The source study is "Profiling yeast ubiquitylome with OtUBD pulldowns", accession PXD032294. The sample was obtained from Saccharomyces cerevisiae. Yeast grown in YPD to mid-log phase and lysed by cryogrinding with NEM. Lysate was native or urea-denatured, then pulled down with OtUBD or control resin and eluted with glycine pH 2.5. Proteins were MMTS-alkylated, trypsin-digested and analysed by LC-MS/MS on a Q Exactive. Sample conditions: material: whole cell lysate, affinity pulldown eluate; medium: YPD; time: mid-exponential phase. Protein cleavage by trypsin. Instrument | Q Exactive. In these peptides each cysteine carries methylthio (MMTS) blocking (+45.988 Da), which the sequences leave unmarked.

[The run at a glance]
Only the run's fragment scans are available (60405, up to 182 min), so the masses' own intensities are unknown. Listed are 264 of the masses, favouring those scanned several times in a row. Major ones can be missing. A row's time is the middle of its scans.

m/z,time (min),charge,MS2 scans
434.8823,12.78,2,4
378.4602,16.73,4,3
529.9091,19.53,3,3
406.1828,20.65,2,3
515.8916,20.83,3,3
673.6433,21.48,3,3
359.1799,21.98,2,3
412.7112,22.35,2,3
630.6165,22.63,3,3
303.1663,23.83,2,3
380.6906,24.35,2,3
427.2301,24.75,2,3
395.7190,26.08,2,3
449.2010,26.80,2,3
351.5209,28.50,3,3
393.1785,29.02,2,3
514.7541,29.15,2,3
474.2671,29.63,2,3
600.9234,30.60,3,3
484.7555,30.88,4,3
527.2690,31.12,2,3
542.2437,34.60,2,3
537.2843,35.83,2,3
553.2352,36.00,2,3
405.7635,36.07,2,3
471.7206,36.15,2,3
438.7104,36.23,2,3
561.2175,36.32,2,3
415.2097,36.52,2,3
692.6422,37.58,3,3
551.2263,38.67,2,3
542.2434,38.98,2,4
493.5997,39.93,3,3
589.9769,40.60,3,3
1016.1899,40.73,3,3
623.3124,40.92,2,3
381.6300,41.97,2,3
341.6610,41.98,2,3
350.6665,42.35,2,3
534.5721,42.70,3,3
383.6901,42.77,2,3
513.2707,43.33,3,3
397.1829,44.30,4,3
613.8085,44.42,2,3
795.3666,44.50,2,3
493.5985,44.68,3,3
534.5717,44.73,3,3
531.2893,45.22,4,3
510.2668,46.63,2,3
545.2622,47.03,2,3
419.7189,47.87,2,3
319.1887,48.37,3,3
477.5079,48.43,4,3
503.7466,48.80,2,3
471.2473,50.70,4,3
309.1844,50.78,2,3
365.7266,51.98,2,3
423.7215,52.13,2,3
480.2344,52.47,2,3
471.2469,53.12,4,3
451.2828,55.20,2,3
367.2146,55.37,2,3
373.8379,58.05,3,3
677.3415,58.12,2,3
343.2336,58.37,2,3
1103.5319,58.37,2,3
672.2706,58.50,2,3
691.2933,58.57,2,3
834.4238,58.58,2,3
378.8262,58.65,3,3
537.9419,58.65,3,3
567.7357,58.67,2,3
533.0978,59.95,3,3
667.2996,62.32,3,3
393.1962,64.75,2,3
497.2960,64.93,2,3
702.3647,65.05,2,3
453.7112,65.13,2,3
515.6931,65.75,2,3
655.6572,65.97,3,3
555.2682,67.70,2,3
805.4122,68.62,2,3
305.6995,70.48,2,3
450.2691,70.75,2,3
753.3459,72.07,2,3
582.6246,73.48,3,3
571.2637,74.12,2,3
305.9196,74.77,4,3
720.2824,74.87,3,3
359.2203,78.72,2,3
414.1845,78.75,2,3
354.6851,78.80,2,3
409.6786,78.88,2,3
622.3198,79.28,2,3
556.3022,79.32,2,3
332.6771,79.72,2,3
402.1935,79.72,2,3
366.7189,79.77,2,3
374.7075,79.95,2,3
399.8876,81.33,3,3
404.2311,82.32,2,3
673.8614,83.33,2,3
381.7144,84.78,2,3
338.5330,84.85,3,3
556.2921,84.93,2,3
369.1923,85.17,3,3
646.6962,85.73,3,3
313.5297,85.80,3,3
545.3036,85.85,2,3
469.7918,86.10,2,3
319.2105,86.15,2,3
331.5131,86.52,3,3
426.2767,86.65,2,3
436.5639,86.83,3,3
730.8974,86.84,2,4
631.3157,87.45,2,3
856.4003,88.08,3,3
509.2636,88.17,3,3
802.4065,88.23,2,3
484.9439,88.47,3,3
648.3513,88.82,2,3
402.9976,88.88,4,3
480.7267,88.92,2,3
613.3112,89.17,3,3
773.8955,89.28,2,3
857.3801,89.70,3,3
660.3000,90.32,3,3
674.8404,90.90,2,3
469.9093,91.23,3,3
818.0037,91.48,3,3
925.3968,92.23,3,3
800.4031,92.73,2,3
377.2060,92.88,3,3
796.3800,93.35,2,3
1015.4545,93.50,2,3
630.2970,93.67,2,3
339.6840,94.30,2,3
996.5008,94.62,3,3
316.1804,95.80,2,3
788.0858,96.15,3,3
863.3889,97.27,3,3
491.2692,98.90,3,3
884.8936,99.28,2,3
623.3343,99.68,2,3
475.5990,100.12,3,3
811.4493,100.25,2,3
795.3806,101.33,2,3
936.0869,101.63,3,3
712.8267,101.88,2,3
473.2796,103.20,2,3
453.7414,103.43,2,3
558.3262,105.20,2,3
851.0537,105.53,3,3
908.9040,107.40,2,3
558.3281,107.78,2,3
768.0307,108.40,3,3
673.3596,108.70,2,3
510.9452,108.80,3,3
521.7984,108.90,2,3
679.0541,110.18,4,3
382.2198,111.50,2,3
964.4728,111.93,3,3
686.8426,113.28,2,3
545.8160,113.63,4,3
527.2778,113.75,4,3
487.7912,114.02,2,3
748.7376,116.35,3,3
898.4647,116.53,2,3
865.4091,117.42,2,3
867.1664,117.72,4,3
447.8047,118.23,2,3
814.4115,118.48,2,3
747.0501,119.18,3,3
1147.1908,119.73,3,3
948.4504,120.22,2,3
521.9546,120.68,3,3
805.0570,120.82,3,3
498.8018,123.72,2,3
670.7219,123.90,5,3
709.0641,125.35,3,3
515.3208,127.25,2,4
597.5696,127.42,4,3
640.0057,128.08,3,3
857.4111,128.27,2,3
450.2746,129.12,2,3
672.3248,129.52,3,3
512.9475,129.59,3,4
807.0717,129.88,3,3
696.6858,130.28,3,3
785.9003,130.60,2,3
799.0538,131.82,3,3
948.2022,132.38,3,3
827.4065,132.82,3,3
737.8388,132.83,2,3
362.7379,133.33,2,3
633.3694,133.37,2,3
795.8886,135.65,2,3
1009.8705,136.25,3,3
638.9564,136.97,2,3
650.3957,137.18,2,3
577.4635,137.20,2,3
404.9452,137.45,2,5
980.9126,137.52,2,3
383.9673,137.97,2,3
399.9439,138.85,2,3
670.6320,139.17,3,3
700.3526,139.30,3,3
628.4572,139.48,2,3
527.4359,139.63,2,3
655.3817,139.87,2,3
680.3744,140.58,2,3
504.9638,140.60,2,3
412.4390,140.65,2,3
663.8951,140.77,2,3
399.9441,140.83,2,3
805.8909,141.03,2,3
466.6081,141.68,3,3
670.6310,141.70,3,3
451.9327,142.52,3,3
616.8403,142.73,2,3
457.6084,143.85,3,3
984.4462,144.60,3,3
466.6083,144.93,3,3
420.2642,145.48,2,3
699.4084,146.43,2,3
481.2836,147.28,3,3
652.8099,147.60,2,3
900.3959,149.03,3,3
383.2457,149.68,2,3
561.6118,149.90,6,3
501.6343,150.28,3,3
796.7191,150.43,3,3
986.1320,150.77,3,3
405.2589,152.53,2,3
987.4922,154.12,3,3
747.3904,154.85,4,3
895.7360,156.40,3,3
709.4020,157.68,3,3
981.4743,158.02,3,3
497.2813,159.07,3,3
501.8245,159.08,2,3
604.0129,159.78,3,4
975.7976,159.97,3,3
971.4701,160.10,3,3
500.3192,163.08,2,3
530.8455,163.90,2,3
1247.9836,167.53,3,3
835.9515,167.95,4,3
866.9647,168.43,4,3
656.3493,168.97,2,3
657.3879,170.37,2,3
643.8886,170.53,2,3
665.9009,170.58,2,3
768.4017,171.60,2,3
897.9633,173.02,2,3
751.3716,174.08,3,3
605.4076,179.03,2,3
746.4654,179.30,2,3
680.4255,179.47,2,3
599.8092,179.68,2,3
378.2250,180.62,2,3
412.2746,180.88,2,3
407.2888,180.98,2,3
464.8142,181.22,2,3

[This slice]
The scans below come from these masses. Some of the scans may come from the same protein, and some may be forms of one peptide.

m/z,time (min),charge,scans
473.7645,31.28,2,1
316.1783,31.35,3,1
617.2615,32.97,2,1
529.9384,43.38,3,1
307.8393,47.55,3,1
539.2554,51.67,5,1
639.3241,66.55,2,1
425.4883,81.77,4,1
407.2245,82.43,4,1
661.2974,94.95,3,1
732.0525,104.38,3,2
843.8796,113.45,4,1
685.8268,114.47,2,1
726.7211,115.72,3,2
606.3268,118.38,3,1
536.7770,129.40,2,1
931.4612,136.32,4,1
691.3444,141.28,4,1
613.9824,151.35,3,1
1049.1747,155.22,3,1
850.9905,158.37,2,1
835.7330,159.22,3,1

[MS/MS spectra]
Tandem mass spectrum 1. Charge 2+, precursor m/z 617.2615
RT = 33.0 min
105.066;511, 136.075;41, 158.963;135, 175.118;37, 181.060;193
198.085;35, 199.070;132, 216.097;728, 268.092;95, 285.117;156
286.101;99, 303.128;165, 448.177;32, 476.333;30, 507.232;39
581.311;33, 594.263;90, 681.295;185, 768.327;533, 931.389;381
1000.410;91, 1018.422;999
Ions assigned:
- Y immonium, 136.075
- y1, 175.118
- b2-H2O, 198.085
- b2-NH3, 199.070
- b2, 216.097
- b3-H2O, 285.117
- b3-NH3, 286.101
- b3, 303.128
- b4-H2O, 448.177
- y4, 507.232
- y5, 594.263
- y6, 681.295
- y7, 768.327
- y8, 931.389
- y9-H2O, 1000.410
- y9, 1018.422
Top candidate: SQSYSSSNMSR
Confidence: 0.99
Could also be: nothing close

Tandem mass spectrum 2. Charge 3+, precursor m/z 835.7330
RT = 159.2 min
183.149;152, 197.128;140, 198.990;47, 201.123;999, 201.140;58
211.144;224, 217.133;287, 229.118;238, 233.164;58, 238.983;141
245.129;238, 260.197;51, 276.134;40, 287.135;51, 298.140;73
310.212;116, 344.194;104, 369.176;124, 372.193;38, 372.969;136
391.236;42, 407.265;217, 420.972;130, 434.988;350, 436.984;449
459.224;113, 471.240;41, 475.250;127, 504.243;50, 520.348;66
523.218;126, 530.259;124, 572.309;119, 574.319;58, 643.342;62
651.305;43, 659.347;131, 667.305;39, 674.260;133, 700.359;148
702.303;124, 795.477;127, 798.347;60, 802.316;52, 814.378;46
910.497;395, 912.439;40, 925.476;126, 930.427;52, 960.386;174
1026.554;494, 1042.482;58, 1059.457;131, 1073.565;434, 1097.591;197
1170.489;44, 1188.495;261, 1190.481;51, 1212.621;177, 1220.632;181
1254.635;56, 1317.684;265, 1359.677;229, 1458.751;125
Ions assigned:
- a2, 201.123
- b2, 229.118
- y2, 260.197
- int. SAQ, 287.135
- b3-H2O, 298.140
- b4-H2O, 369.176
- y3, 407.265
- int. DFQI, 504.243
- y4, 520.348
- int. PFYD, 523.218
- y10(2+), 659.347
- y6, 795.477
- b14(2+), 798.347
- y7, 910.497
- b10, 1059.457
- y8, 1073.565
- b11-H2O, 1170.489
- b11, 1188.495
- y9, 1220.632
- y10, 1317.684
Top candidate: DISAQDKGDEEPFYDFQIFIK
Confidence: 0.99
Could also be: nothing close

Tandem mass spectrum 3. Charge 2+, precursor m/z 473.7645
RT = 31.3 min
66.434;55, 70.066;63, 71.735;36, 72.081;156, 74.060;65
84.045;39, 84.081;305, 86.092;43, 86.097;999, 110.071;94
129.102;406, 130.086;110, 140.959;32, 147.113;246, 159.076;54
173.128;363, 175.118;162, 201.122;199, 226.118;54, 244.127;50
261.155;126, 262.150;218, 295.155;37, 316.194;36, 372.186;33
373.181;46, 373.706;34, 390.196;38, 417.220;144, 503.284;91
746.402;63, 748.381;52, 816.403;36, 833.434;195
Ions assigned:
- E-H2O immonium, 84.045
- K-NH3 immonium, 84.081
- L/I immonium, 86.097
- y1-H2O, 129.102
- y1-NH3, 130.086
- y1, 147.113
- a2, 173.128
- b2, 201.122
- y2-NH3, 244.127
- y2, 261.155
- y5(2+), 316.194
- y3-H2O, 372.186
- y6(2+), 373.706
- y3, 390.196
- y7(2+), 417.220
- y4, 503.284
- y6, 746.402
- y7-NH3, 816.403
- y7, 833.434
Top candidate: LSDKIENK
Confidence: 0.99
Could also be: nothing close

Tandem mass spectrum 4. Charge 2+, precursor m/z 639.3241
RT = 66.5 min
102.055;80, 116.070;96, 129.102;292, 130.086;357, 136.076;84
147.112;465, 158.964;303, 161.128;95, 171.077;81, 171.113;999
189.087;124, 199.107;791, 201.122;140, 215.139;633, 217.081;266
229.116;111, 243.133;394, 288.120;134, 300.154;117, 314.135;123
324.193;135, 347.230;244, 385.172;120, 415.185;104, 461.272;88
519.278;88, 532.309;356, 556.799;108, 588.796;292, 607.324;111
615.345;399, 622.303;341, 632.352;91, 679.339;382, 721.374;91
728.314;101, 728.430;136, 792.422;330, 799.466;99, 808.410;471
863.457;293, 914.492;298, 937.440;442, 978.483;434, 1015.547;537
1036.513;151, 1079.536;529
Ions assigned:
- y1-H2O, 129.102
- y1-NH3, 130.086
- y1, 147.112
- a2, 171.113
- int. TD-CO, 189.087
- b2, 199.107
- int. SI, 201.122
- int. TD, 217.081
- int. TDA, 288.120
- b3, 300.154
- int. PTD, 314.135
- y3, 347.230
- int. PTDA, 385.172
- b4, 415.185
- y4, 461.272
- y5, 532.309
- y11-CH4SO(2+), 556.799
- y11(2+), 588.796
- precursor-CH4SO(2+), 607.324
- y6-CH4SO, 615.345
- y6, 679.339
- y7-CH4SO, 728.430
- y7, 792.422
- y8-CH4SO, 799.466
- y8, 863.457
- y9-CH4SO, 914.492
- y9, 978.483
- y10, 1079.536
Top candidate: TPTDALM(ox)ANSIK
Confidence: 0.99
Could also be: nothing close
Apparently also in the isolation window: EIVESVTDATSK (2+, m/z 639.82): b2 243.133, y6 622.303, y7 721.374, y9 937.440, y10 1036.513

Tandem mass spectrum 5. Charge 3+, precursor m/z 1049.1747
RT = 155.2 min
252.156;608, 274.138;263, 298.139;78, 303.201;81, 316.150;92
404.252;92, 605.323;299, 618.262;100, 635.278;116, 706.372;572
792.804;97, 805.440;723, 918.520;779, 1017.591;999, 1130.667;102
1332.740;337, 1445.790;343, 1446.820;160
Ions assigned:
- int. LDS-H2O, 298.139
- y3, 303.201
- int. LDS, 316.150
- y4, 404.252
- y6, 605.323
- b6, 635.278
- y7, 706.372
- y8, 805.440
- y9, 918.520
- y10, 1017.591
- y11, 1130.667
- y13, 1332.740
Top candidate: FTGSNQSN(deam)GSM(ox)QDQTVLDSIVIVTNSTGVK picked at isotope +1
Confidence: 0.65
Could also be: FTGSNQSNGSM(ox)QDQTVLDSIVIVTNSTGVK picked at isotope +2 - 0.10
A deamidated peptide is hard to tell from a heavier isotope of the unmodified one.

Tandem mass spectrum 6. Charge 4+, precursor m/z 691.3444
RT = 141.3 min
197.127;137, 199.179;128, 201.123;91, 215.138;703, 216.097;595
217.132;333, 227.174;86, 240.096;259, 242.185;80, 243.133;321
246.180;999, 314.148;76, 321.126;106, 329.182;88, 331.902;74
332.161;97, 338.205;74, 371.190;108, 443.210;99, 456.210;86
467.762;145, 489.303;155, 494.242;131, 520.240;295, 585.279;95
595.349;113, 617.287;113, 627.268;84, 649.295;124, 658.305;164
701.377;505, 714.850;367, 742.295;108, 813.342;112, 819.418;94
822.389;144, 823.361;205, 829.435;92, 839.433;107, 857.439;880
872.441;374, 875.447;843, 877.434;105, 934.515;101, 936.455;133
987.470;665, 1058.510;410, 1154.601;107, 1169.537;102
Ions assigned:
- int. IL-CO, 199.179
- a2, 215.138
- int. SQ, 216.097
- int. IL, 227.174
- int. LK, 242.185
- b2, 243.133
- y2, 246.180
- int. PFS-H2O, 314.148
- int. SQL, 329.182
- int. PFS, 332.161
- b3-H2O, 338.205
- int. QLE, 371.190
- int. PDKD, 456.210
- y4, 489.303
- y9(2+), 494.242
- int. KEFD, 520.240
- y11-NH3(2+), 585.279
- b5-H2O, 595.349
- y12-H2O(2+), 649.295
- y12(2+), 658.305
- y6, 701.377
- y13(2+), 714.850
- y15(2+), 822.389
- b7-H2O, 857.439
- y8, 872.441
- b7, 875.447
- y9, 987.470
- y10, 1058.510
- y11-NH3, 1169.537
Top candidate: EILKEFDPFSQLEQAN(deam)GNPDKDVK
Confidence: 0.90
Could also be: nothing close

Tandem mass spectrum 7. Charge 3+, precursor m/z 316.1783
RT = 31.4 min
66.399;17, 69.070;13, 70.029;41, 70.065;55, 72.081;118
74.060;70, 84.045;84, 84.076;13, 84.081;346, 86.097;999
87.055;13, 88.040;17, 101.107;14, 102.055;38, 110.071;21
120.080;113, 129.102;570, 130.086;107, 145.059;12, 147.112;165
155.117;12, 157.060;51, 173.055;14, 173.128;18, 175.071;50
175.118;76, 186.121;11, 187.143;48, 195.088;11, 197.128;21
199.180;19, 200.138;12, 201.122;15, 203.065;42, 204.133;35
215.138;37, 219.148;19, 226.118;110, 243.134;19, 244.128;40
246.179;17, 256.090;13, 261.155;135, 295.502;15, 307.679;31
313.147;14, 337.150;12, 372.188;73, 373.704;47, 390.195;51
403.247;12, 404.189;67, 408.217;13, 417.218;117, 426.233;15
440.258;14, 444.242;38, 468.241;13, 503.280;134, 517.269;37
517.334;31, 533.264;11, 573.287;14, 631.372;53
Same neutral mass as scan 3, in a different charge state and at about the same time. Recurring here: that scan's b2, y1, y2, y3, y4, y6(2+) and y7(2+).
Ions assigned:
- y1(2+), 74.060
- E-H2O immonium, 84.045
- K-NH3 immonium, 84.081
- L/I immonium, 86.097
- N immonium, 87.055
- D immonium, 88.040
- K immonium, 101.107
- E immonium, 102.055
- y1-H2O, 129.102
- y1-NH3, 130.086
- y1, 147.112
- a2, 173.128
- int. SD-CO, 175.071
- b2, 201.122
- int. SD, 203.065
- y4-H2O(2+), 243.134
- y2-NH3, 244.128
- y2, 261.155
- y5-NH3(2+), 307.679
- y3-H2O, 372.188
- y6(2+), 373.704
- y3, 390.195
- y7-H2O(2+), 408.217
- y7(2+), 417.218
- b4-H2O, 426.233
- b4, 444.242
- y4, 503.280
- y5, 631.372
Top candidate: LSDKIENK
Confidence: 0.99
Could also be: nothing close

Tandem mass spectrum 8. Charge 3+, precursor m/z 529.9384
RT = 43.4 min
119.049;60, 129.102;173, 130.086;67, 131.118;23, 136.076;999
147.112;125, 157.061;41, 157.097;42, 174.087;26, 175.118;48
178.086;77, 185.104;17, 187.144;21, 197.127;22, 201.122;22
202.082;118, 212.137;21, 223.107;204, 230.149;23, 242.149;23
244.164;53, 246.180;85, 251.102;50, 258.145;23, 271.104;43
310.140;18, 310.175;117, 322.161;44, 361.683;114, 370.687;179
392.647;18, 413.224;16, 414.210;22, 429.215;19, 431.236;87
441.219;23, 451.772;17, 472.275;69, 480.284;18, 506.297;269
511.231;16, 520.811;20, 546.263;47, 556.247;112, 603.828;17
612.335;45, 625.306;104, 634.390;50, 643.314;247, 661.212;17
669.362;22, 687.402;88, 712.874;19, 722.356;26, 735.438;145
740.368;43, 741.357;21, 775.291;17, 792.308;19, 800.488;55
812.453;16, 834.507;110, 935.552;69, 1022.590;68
Ions assigned:
- y1-H2O, 129.102
- y1-NH3, 130.086
- Y immonium, 136.076
- y1, 147.112
- int. SN-CO, 174.087
- int. PV, 197.127
- int. TV, 201.122
- int. SN, 202.082
- int. TK-H2O, 212.137
- a2, 223.107
- int. TK, 230.149
- b2, 251.102
- y2, 310.175
- y4, 506.297
- y11-NH3(2+), 603.828
- y11(2+), 612.335
- y5, 634.390
- y12(2+), 669.362
- y13(2+), 712.874
- y6, 735.438
- y7, 834.507
- y8, 935.552
- y9, 1022.590
Top candidate: YSNSNSTVTKPVYK
Confidence: 0.99
Could also be: nothing close

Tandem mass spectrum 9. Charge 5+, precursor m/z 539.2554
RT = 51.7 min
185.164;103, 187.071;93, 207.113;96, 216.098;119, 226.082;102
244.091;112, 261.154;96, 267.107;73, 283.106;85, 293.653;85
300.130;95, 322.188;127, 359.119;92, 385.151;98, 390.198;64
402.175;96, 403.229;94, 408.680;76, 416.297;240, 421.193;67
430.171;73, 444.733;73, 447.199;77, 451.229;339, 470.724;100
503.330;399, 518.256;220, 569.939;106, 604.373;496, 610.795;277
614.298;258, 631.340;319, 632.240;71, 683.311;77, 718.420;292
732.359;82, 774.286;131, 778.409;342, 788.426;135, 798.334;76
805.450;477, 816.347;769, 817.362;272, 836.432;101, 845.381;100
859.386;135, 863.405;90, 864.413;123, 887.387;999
Ions assigned:
- int. DA, 187.071
- int. QS, 216.098
- int. NE-H2O, 226.082
- int. NE, 244.091
- int. HE, 267.107
- b3, 322.188
- int. NED, 359.119
- y7(2+), 403.229
- b7(2+), 408.680
- y3, 416.297
- int. HEY, 430.171
- b4, 451.229
- y4, 503.330
- y5, 604.373
- y11(2+), 610.795
- b5, 614.298
- b6-H2O, 683.311
- y6, 718.420
- y13(2+), 732.359
- y7-NH3, 788.426
- b7-H2O, 798.334
- y7, 805.450
- b7, 816.347
- y15-NH3(2+), 845.381
- b8, 887.387
Top candidate: ALHEYSDAVNEDKGDDQSNTSLKR
Confidence: 0.99
Could also be: nothing close
Apparently also in the isolation window: GNQFLQENK (2+, m/z 539.27): y2 261.154, b3 300.130, y3 390.198, b4 447.199, y4 518.256, y5 631.340, y6 778.409

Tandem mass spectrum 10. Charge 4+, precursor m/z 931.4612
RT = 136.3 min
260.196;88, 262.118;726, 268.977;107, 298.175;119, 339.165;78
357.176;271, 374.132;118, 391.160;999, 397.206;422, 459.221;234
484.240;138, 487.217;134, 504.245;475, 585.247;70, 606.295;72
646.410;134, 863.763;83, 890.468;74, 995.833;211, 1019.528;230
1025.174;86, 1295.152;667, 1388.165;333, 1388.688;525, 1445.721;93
Ions assigned:
- y2, 260.196
- b2, 262.118
- int. SPI, 298.175
- int. NEL-H2O, 339.165
- int. NEL, 357.176
- b3-NH3, 374.132
- b3, 391.160
- int. PIGE, 397.206
- int. SNKE, 459.221
- b4-NH3, 487.217
- b4, 504.245
- int. PTQEE, 585.247
- y6, 646.410
- y23(3+), 863.763
- y8, 890.468
- y27(3+), 995.833
- y9, 1019.528
- y23(2+), 1295.152
- y25(2+), 1388.165
Top candidate: FNELFSPIGEPTQEEALKSEQSNKEEDVSSLIK
Confidence: 0.90
Could also be: nothing close

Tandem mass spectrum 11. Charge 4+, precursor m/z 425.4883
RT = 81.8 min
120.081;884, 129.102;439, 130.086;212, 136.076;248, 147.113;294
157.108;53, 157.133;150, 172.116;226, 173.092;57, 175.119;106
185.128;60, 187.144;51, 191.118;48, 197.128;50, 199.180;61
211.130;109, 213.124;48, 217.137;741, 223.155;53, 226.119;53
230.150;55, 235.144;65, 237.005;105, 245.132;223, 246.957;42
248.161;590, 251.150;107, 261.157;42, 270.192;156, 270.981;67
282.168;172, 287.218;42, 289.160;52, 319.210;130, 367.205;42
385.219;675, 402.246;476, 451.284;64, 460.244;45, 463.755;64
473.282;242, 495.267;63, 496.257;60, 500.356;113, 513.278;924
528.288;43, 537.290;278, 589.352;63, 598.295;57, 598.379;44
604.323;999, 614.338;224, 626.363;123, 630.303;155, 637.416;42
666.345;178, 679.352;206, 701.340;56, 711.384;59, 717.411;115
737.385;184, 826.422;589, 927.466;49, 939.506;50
Ions assigned:
- F immonium, 120.081
- y1-H2O, 129.102
- y1-NH3, 130.086
- y1, 147.113
- y3-H2O(2+), 173.092
- y2-H2O, 230.150
- y2, 248.161
- b2, 270.192
- b3-H2O, 367.205
- b3, 385.219
- y4, 460.244
- y8(2+), 463.755
- b4-H2O, 495.267
- b4-NH3, 496.257
- b4, 513.278
- y9-H2O(2+), 528.288
- y9(2+), 537.290
- b5, 626.363
Top candidate: RLDQIFVRPNPDTK
Confidence: 0.99
Could also be: nothing close

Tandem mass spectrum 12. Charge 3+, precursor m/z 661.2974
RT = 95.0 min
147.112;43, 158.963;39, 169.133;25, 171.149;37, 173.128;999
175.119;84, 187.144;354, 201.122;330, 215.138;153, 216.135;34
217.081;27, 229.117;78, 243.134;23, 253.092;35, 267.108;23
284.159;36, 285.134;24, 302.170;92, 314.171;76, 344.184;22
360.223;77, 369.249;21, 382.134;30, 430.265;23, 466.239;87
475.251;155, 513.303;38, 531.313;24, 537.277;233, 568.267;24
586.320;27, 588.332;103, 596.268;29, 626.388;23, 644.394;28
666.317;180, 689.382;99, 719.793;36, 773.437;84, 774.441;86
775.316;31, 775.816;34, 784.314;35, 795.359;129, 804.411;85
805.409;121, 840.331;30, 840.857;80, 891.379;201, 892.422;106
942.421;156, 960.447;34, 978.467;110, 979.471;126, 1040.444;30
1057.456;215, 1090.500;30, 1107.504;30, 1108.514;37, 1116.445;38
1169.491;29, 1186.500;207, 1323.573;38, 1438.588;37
Ions assigned:
- a2, 173.128
- y1, 175.119
- int. LT-CO, 187.144
- b2, 201.122
- int. LT, 215.138
- int. IE, 243.134
- int. DH, 253.092
- int. HE, 267.108
- b3-H2O, 284.159
- b3, 302.170
- int. EDH, 382.134
- y3, 466.239
- y4, 537.277
- y5, 666.317
- y11(2+), 719.793
- y12-H2O(2+), 775.316
- y12-H2O(2+) M+1, 775.816
- y12(2+), 784.314
- y6, 795.359
- y13(2+), 840.857
- y14(2+), 891.379
- y7, 942.421
- b9, 1040.444
- y8, 1057.456
- y9, 1186.500
- y11, 1438.588
Top candidate: SLTIEDHEDFEEAYQR
Confidence: 0.99
Could also be: nothing close

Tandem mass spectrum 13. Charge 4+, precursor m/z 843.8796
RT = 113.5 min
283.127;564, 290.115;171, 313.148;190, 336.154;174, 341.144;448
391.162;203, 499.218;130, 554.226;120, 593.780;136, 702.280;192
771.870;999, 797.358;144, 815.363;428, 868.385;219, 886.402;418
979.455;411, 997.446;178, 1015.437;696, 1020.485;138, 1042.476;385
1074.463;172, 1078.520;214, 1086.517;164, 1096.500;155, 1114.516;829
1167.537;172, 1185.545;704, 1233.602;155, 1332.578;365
Ions assigned: no ion series assigned
Top candidate: not identified

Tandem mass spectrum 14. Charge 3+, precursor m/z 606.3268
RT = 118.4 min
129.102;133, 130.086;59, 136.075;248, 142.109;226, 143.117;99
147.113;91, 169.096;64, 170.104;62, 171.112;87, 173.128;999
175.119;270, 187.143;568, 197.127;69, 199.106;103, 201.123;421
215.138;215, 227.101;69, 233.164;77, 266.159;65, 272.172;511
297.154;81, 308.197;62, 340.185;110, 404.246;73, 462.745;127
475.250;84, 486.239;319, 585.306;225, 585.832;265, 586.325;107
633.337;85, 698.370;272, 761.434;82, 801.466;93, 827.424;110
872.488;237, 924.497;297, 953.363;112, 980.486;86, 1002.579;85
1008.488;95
Ions assigned:
- y1-H2O, 129.102
- y1-NH3, 130.086
- y1, 147.113
- a2, 173.128
- b2, 201.123
- y10(2+), 585.832
- y5, 633.337
- y6, 761.434
- b15-NH3(2+), 827.424
- y8, 1002.579
Top candidate: SLSLMDPALQKPFNQK
Confidence: 0.90
Could also be: nothing close

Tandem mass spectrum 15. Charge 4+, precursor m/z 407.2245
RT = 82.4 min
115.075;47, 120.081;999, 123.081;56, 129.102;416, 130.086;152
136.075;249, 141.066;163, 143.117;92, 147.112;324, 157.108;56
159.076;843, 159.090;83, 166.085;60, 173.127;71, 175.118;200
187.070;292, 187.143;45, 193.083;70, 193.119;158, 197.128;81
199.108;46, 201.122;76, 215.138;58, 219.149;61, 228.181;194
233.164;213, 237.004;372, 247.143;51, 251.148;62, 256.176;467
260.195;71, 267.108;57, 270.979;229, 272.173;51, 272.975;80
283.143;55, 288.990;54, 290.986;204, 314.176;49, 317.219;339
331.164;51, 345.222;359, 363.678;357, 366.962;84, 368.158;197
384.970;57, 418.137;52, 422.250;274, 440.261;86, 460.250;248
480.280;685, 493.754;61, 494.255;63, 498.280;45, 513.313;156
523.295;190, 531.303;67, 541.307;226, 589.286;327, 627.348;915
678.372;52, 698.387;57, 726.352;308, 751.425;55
Ions assigned:
- b2-NH3(2+), 120.081
- y1-H2O, 157.108
- y1, 175.118
- a2, 228.181
- b2, 256.176
- y3, 345.222
- y6(2+), 363.678
- b4-H2O, 422.250
- b4, 440.261
- y4, 460.250
- y8(2+), 493.754
- y8(2+) M+1, 494.255
- a5, 513.313
- b5-H2O, 523.295
- b5, 541.307
- y5, 589.286
- y6, 726.352
Top candidate: RVPSTVFIHEN(deam)GIR
Confidence: 0.99
Could also be: nothing close

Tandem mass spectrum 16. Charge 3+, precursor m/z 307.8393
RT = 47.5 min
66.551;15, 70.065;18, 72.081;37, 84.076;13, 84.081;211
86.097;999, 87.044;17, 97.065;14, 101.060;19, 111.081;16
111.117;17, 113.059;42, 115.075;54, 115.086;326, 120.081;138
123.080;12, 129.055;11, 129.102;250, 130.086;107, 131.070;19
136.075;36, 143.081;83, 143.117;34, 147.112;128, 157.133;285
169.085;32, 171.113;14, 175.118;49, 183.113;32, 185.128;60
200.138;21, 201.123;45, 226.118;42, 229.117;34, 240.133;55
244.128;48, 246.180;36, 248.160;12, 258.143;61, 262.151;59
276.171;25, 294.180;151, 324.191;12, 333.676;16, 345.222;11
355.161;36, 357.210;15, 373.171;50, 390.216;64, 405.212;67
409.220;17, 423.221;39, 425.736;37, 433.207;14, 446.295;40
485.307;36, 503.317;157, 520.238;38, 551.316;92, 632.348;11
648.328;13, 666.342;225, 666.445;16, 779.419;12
Ions assigned:
- K-NH3 immonium, 84.081
- L/I immonium, 86.097
- a2, 115.086
- F immonium, 120.081
- y1-H2O, 129.102
- y1-NH3, 130.086
- b2, 143.081
- y1, 147.112
- int. AL-CO, 157.133
- int. AL, 185.128
- int. LD-CO, 201.123
- int. LD, 229.117
- int. KE-H2O, 240.133
- int. DK, 244.128
- int. KE, 258.143
- y2-H2O, 276.171
- y2, 294.180
- y5(2+), 333.676
- int. DKE-H2O, 355.161
- int. LDK, 357.210
- int. DKE, 373.171
- y6(2+), 390.216
- y3-H2O, 405.212
- y3, 423.221
- y7(2+), 425.736
- int. DKEF, 520.238
- y4, 551.316
- y5-H2O, 648.328
- y5, 666.342
- y6, 779.419
Top candidate: AALDKEFK
Confidence: 0.99
Could also be: nothing close

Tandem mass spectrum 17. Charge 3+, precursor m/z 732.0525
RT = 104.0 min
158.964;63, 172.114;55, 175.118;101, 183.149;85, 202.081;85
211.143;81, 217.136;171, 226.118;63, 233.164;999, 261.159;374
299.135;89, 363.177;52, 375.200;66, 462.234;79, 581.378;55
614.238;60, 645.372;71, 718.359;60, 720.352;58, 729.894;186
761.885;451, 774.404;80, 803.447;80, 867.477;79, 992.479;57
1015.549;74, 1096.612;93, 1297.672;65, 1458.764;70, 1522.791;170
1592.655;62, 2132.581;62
Ions assigned:
- y1, 175.118
- int. PI-CO, 183.149
- int. NS, 202.081
- int. PI, 211.143
- int. PQ, 226.118
- a2, 233.164
- b2, 261.159
- int. NSP, 299.135
- int. PQH, 363.177
- b3, 375.200
- b4, 462.234
- y5-CH4SO, 581.378
- y5, 645.372
- y13-CH4SO(2+), 729.894
- y13(2+), 761.885
- y7, 803.447
- y10-CH4SO, 1096.612
- y11, 1297.672
- y13, 1522.791
Top candidate: FLNSPIPQHTQQASPLLM(ox)R
Confidence: 0.90
Could also be: nothing close

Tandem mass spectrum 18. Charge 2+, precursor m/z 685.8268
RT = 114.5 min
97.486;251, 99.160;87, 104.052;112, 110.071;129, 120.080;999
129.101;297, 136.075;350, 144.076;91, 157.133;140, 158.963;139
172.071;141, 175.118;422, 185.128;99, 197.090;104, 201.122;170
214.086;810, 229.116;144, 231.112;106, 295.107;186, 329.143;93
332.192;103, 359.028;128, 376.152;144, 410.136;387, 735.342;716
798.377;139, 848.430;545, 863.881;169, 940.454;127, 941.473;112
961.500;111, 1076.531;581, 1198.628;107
Ions assigned:
- M immonium, 104.052
- F immonium, 120.080
- y1, 175.118
- int. LS, 201.122
- int. DL, 229.116
- b2-CH4SO, 231.112
- b2, 295.107
- int. M(ox)DL, 376.152
- b3, 410.136
- y6, 735.342
- y7, 848.430
- y8, 961.500
- y9, 1076.531
Top candidate: FM(ox)DLLSNEMVR
Confidence: 0.99
Could also be: nothing close

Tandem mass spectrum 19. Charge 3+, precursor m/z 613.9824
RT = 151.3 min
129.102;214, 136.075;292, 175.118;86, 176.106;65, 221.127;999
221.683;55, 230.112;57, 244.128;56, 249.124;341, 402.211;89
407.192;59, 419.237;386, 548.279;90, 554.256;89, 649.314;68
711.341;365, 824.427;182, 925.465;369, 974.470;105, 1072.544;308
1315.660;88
Ions assigned:
- Y immonium, 136.075
- y1, 175.118
- a2, 221.127
- int. DK, 244.128
- b2, 249.124
- y3-NH3, 402.211
- int. YDK, 407.192
- y3, 419.237
- y4, 548.279
- int. YDKF, 554.256
- y5, 711.341
- y6, 824.427
- y7, 925.465
- y8, 1072.544
- y10, 1315.660
Top candidate: TFIYDKFTLYEPFR
Confidence: 0.99
Could also be: nothing close

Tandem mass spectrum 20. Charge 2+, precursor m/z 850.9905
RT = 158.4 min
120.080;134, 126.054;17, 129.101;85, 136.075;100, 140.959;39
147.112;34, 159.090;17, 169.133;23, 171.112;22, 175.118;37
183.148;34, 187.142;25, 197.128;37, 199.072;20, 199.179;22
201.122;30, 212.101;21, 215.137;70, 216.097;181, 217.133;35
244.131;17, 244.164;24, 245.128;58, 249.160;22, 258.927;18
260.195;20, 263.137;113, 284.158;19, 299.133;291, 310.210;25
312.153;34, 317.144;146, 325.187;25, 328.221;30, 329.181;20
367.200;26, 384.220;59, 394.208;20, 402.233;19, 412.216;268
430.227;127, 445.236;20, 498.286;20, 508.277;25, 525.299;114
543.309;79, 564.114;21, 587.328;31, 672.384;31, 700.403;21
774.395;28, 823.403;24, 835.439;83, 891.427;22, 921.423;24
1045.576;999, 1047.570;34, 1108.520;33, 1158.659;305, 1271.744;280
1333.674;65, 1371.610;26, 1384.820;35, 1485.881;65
Ions assigned:
- F immonium, 120.080
- Y immonium, 136.075
- int. PV-CO, 169.133
- int. TI-CO, 187.142
- int. PV, 197.128
- b2-NH3, 199.072
- int. TI, 215.137
- b2, 216.097
- y2-H2O, 245.128
- y2, 263.137
- b3-H2O, 299.133
- int. TII-H2O, 310.210
- b3, 317.144
- int. TII, 328.221
- a4, 402.233
- b4-H2O, 412.216
- b4, 430.227
- b5-H2O, 525.299
- b5, 543.309
- int. PIYGR, 587.328
- y6, 672.384
- y7, 835.439
- y9, 1045.576
- y10, 1158.659
- y11, 1271.744
- y12, 1384.820
- y13, 1485.881
Top candidate: SQTIILPIYGRPVPF
Confidence: 0.99
Could also be: nothing close

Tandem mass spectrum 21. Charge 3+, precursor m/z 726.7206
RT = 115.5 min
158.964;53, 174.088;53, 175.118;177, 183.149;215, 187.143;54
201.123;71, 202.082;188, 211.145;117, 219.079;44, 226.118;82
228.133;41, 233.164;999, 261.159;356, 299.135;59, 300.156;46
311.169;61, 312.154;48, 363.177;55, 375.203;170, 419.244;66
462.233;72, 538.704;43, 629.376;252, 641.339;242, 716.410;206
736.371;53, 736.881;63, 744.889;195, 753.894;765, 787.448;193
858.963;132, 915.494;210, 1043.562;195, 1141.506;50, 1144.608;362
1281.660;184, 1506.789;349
Relative to scan 17, this peptide measures about 16.00 Da lighter. The peaks in common include scan 17's b2, b3, b4 and y1. Moved by the same mass, divided by the ion's charge: that scan's y5 to 629.376, y7 to 787.448, y11 to 1281.660, y13 to 1506.789, y13(2+) to 753.894.
Ions assigned:
- int. NS-CO, 174.088
- y1, 175.118
- int. PI-CO, 183.149
- int. NS, 202.082
- int. PI, 211.145
- int. PQ, 226.118
- int. LN, 228.133
- a2, 233.164
- b2, 261.159
- int. NSP, 299.135
- int. PQH, 363.177
- b3, 375.203
- y3, 419.244
- b4, 462.233
- y5, 629.376
- y11(2+), 641.339
- y6, 716.410
- y13-H2O(2+), 744.889
- y13(2+), 753.894
- y7, 787.448
- y15(2+), 858.963
- y9, 1043.562
- y10, 1144.608
- y11, 1281.660
- y13, 1506.789
Top candidate: FLNSPIPQHTQQASPLLMR
Confidence: 0.99
Could also be: nothing close

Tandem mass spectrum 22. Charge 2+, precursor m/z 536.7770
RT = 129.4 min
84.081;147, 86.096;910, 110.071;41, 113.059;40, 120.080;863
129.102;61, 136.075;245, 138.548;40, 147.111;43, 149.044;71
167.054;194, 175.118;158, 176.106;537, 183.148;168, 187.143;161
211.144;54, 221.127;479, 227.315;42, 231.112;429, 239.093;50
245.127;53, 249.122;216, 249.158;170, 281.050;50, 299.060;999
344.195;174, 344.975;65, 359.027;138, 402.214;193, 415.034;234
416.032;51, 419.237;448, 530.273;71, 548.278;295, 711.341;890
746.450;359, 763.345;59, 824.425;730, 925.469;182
Compared with scan 19, this peptide measures about 767.39 Da lighter. The peaks in common include scan 19's y1, y3, y4, y5, y6 and y7.
Ions assigned:
- L/I immonium, 86.096
- F immonium, 120.080
- Y immonium, 136.075
- y1, 175.118
- a2, 221.127
- b2-H2O, 231.112
- int. PF, 245.127
- b2, 249.122
- b3-H2O, 344.195
- y3-NH3, 402.214
- y3, 419.237
- y4-H2O, 530.273
- y4, 548.278
- y5, 711.341
- y6, 824.425
- y7, 925.469
Top candidate: FTLYEPFR
Confidence: 0.99
Could also be: nothing close

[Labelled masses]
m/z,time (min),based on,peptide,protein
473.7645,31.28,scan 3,LSDKIENK,SPT16
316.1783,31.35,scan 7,LSDKIENK,SPT16
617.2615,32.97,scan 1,SQSYSSSNMSR,SND1
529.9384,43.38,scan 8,YSNSNSTVTKPVYK,SND1
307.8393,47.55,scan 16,AALDKEFK,SPT16
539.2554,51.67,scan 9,ALHEYSDAVNEDKGDDQSNTSLKR,SND1
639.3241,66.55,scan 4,TPTDALM(ox)ANSIK,SND1
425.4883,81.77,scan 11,RLDQIFVRPNPDTK,SPT16
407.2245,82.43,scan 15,RVPSTVFIHEN(deam)GIR,SPT16
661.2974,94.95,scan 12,SLTIEDHEDFEEAYQR,VPS9
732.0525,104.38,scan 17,FLNSPIPQHTQQASPLLM(ox)R,SND1
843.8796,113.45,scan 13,unknown,-
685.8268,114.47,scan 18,FM(ox)DLLSNEMVR,SPT16
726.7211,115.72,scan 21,FLNSPIPQHTQQASPLLMR,SND1
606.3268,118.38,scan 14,SLSLMDPALQKPFNQK,SND1
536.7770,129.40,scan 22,FTLYEPFR,VPS9
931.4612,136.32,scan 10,FNELFSPIGEPTQEEALKSEQSNKEEDVSSLIK,VPS9
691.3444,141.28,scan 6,EILKEFDPFSQLEQAN(deam)GNPDKDVK,VPS9
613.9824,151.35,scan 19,TFIYDKFTLYEPFR,VPS9
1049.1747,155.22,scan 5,FTGSNQSN(deam)GSM(ox)QDQTVLDSIVIVTNSTGVK picked at isotope +1 (uncertain),"SND1, if the peptide is right"
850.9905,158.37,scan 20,SQTIILPIYGRPVPF,SPT16
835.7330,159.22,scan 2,DISAQDKGDEEPFYDFQIFIK,VPS9

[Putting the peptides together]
- Scans 1, 4, 8, 9, 14, 17 and 21: 6 peptides of SRP-independent targeting protein 1 (SND1, Q04007). These scans cover residues 284-307, 390-400, 540-555, 671-689, 740-751 and 838-851 of its 877 residues. Scan 5 may belong here too.
- Scans 2, 6, 10, 12, 19 and 22: 6 peptides of Vacuolar protein sorting-associated protein 9 (VPS9, P54787). These scans cover residues 8-31, 48-68, 110-123, 310-325 and 370-402 of its 451 residues.
- Scans 3, 7, 11, 15, 16, 18 and 20: 6 peptides of FACT complex subunit SPT16 (SPT16, P32558). These scans cover residues 194-204, 217-224, 559-573, 679-706 and 802-809 of its 1035 residues.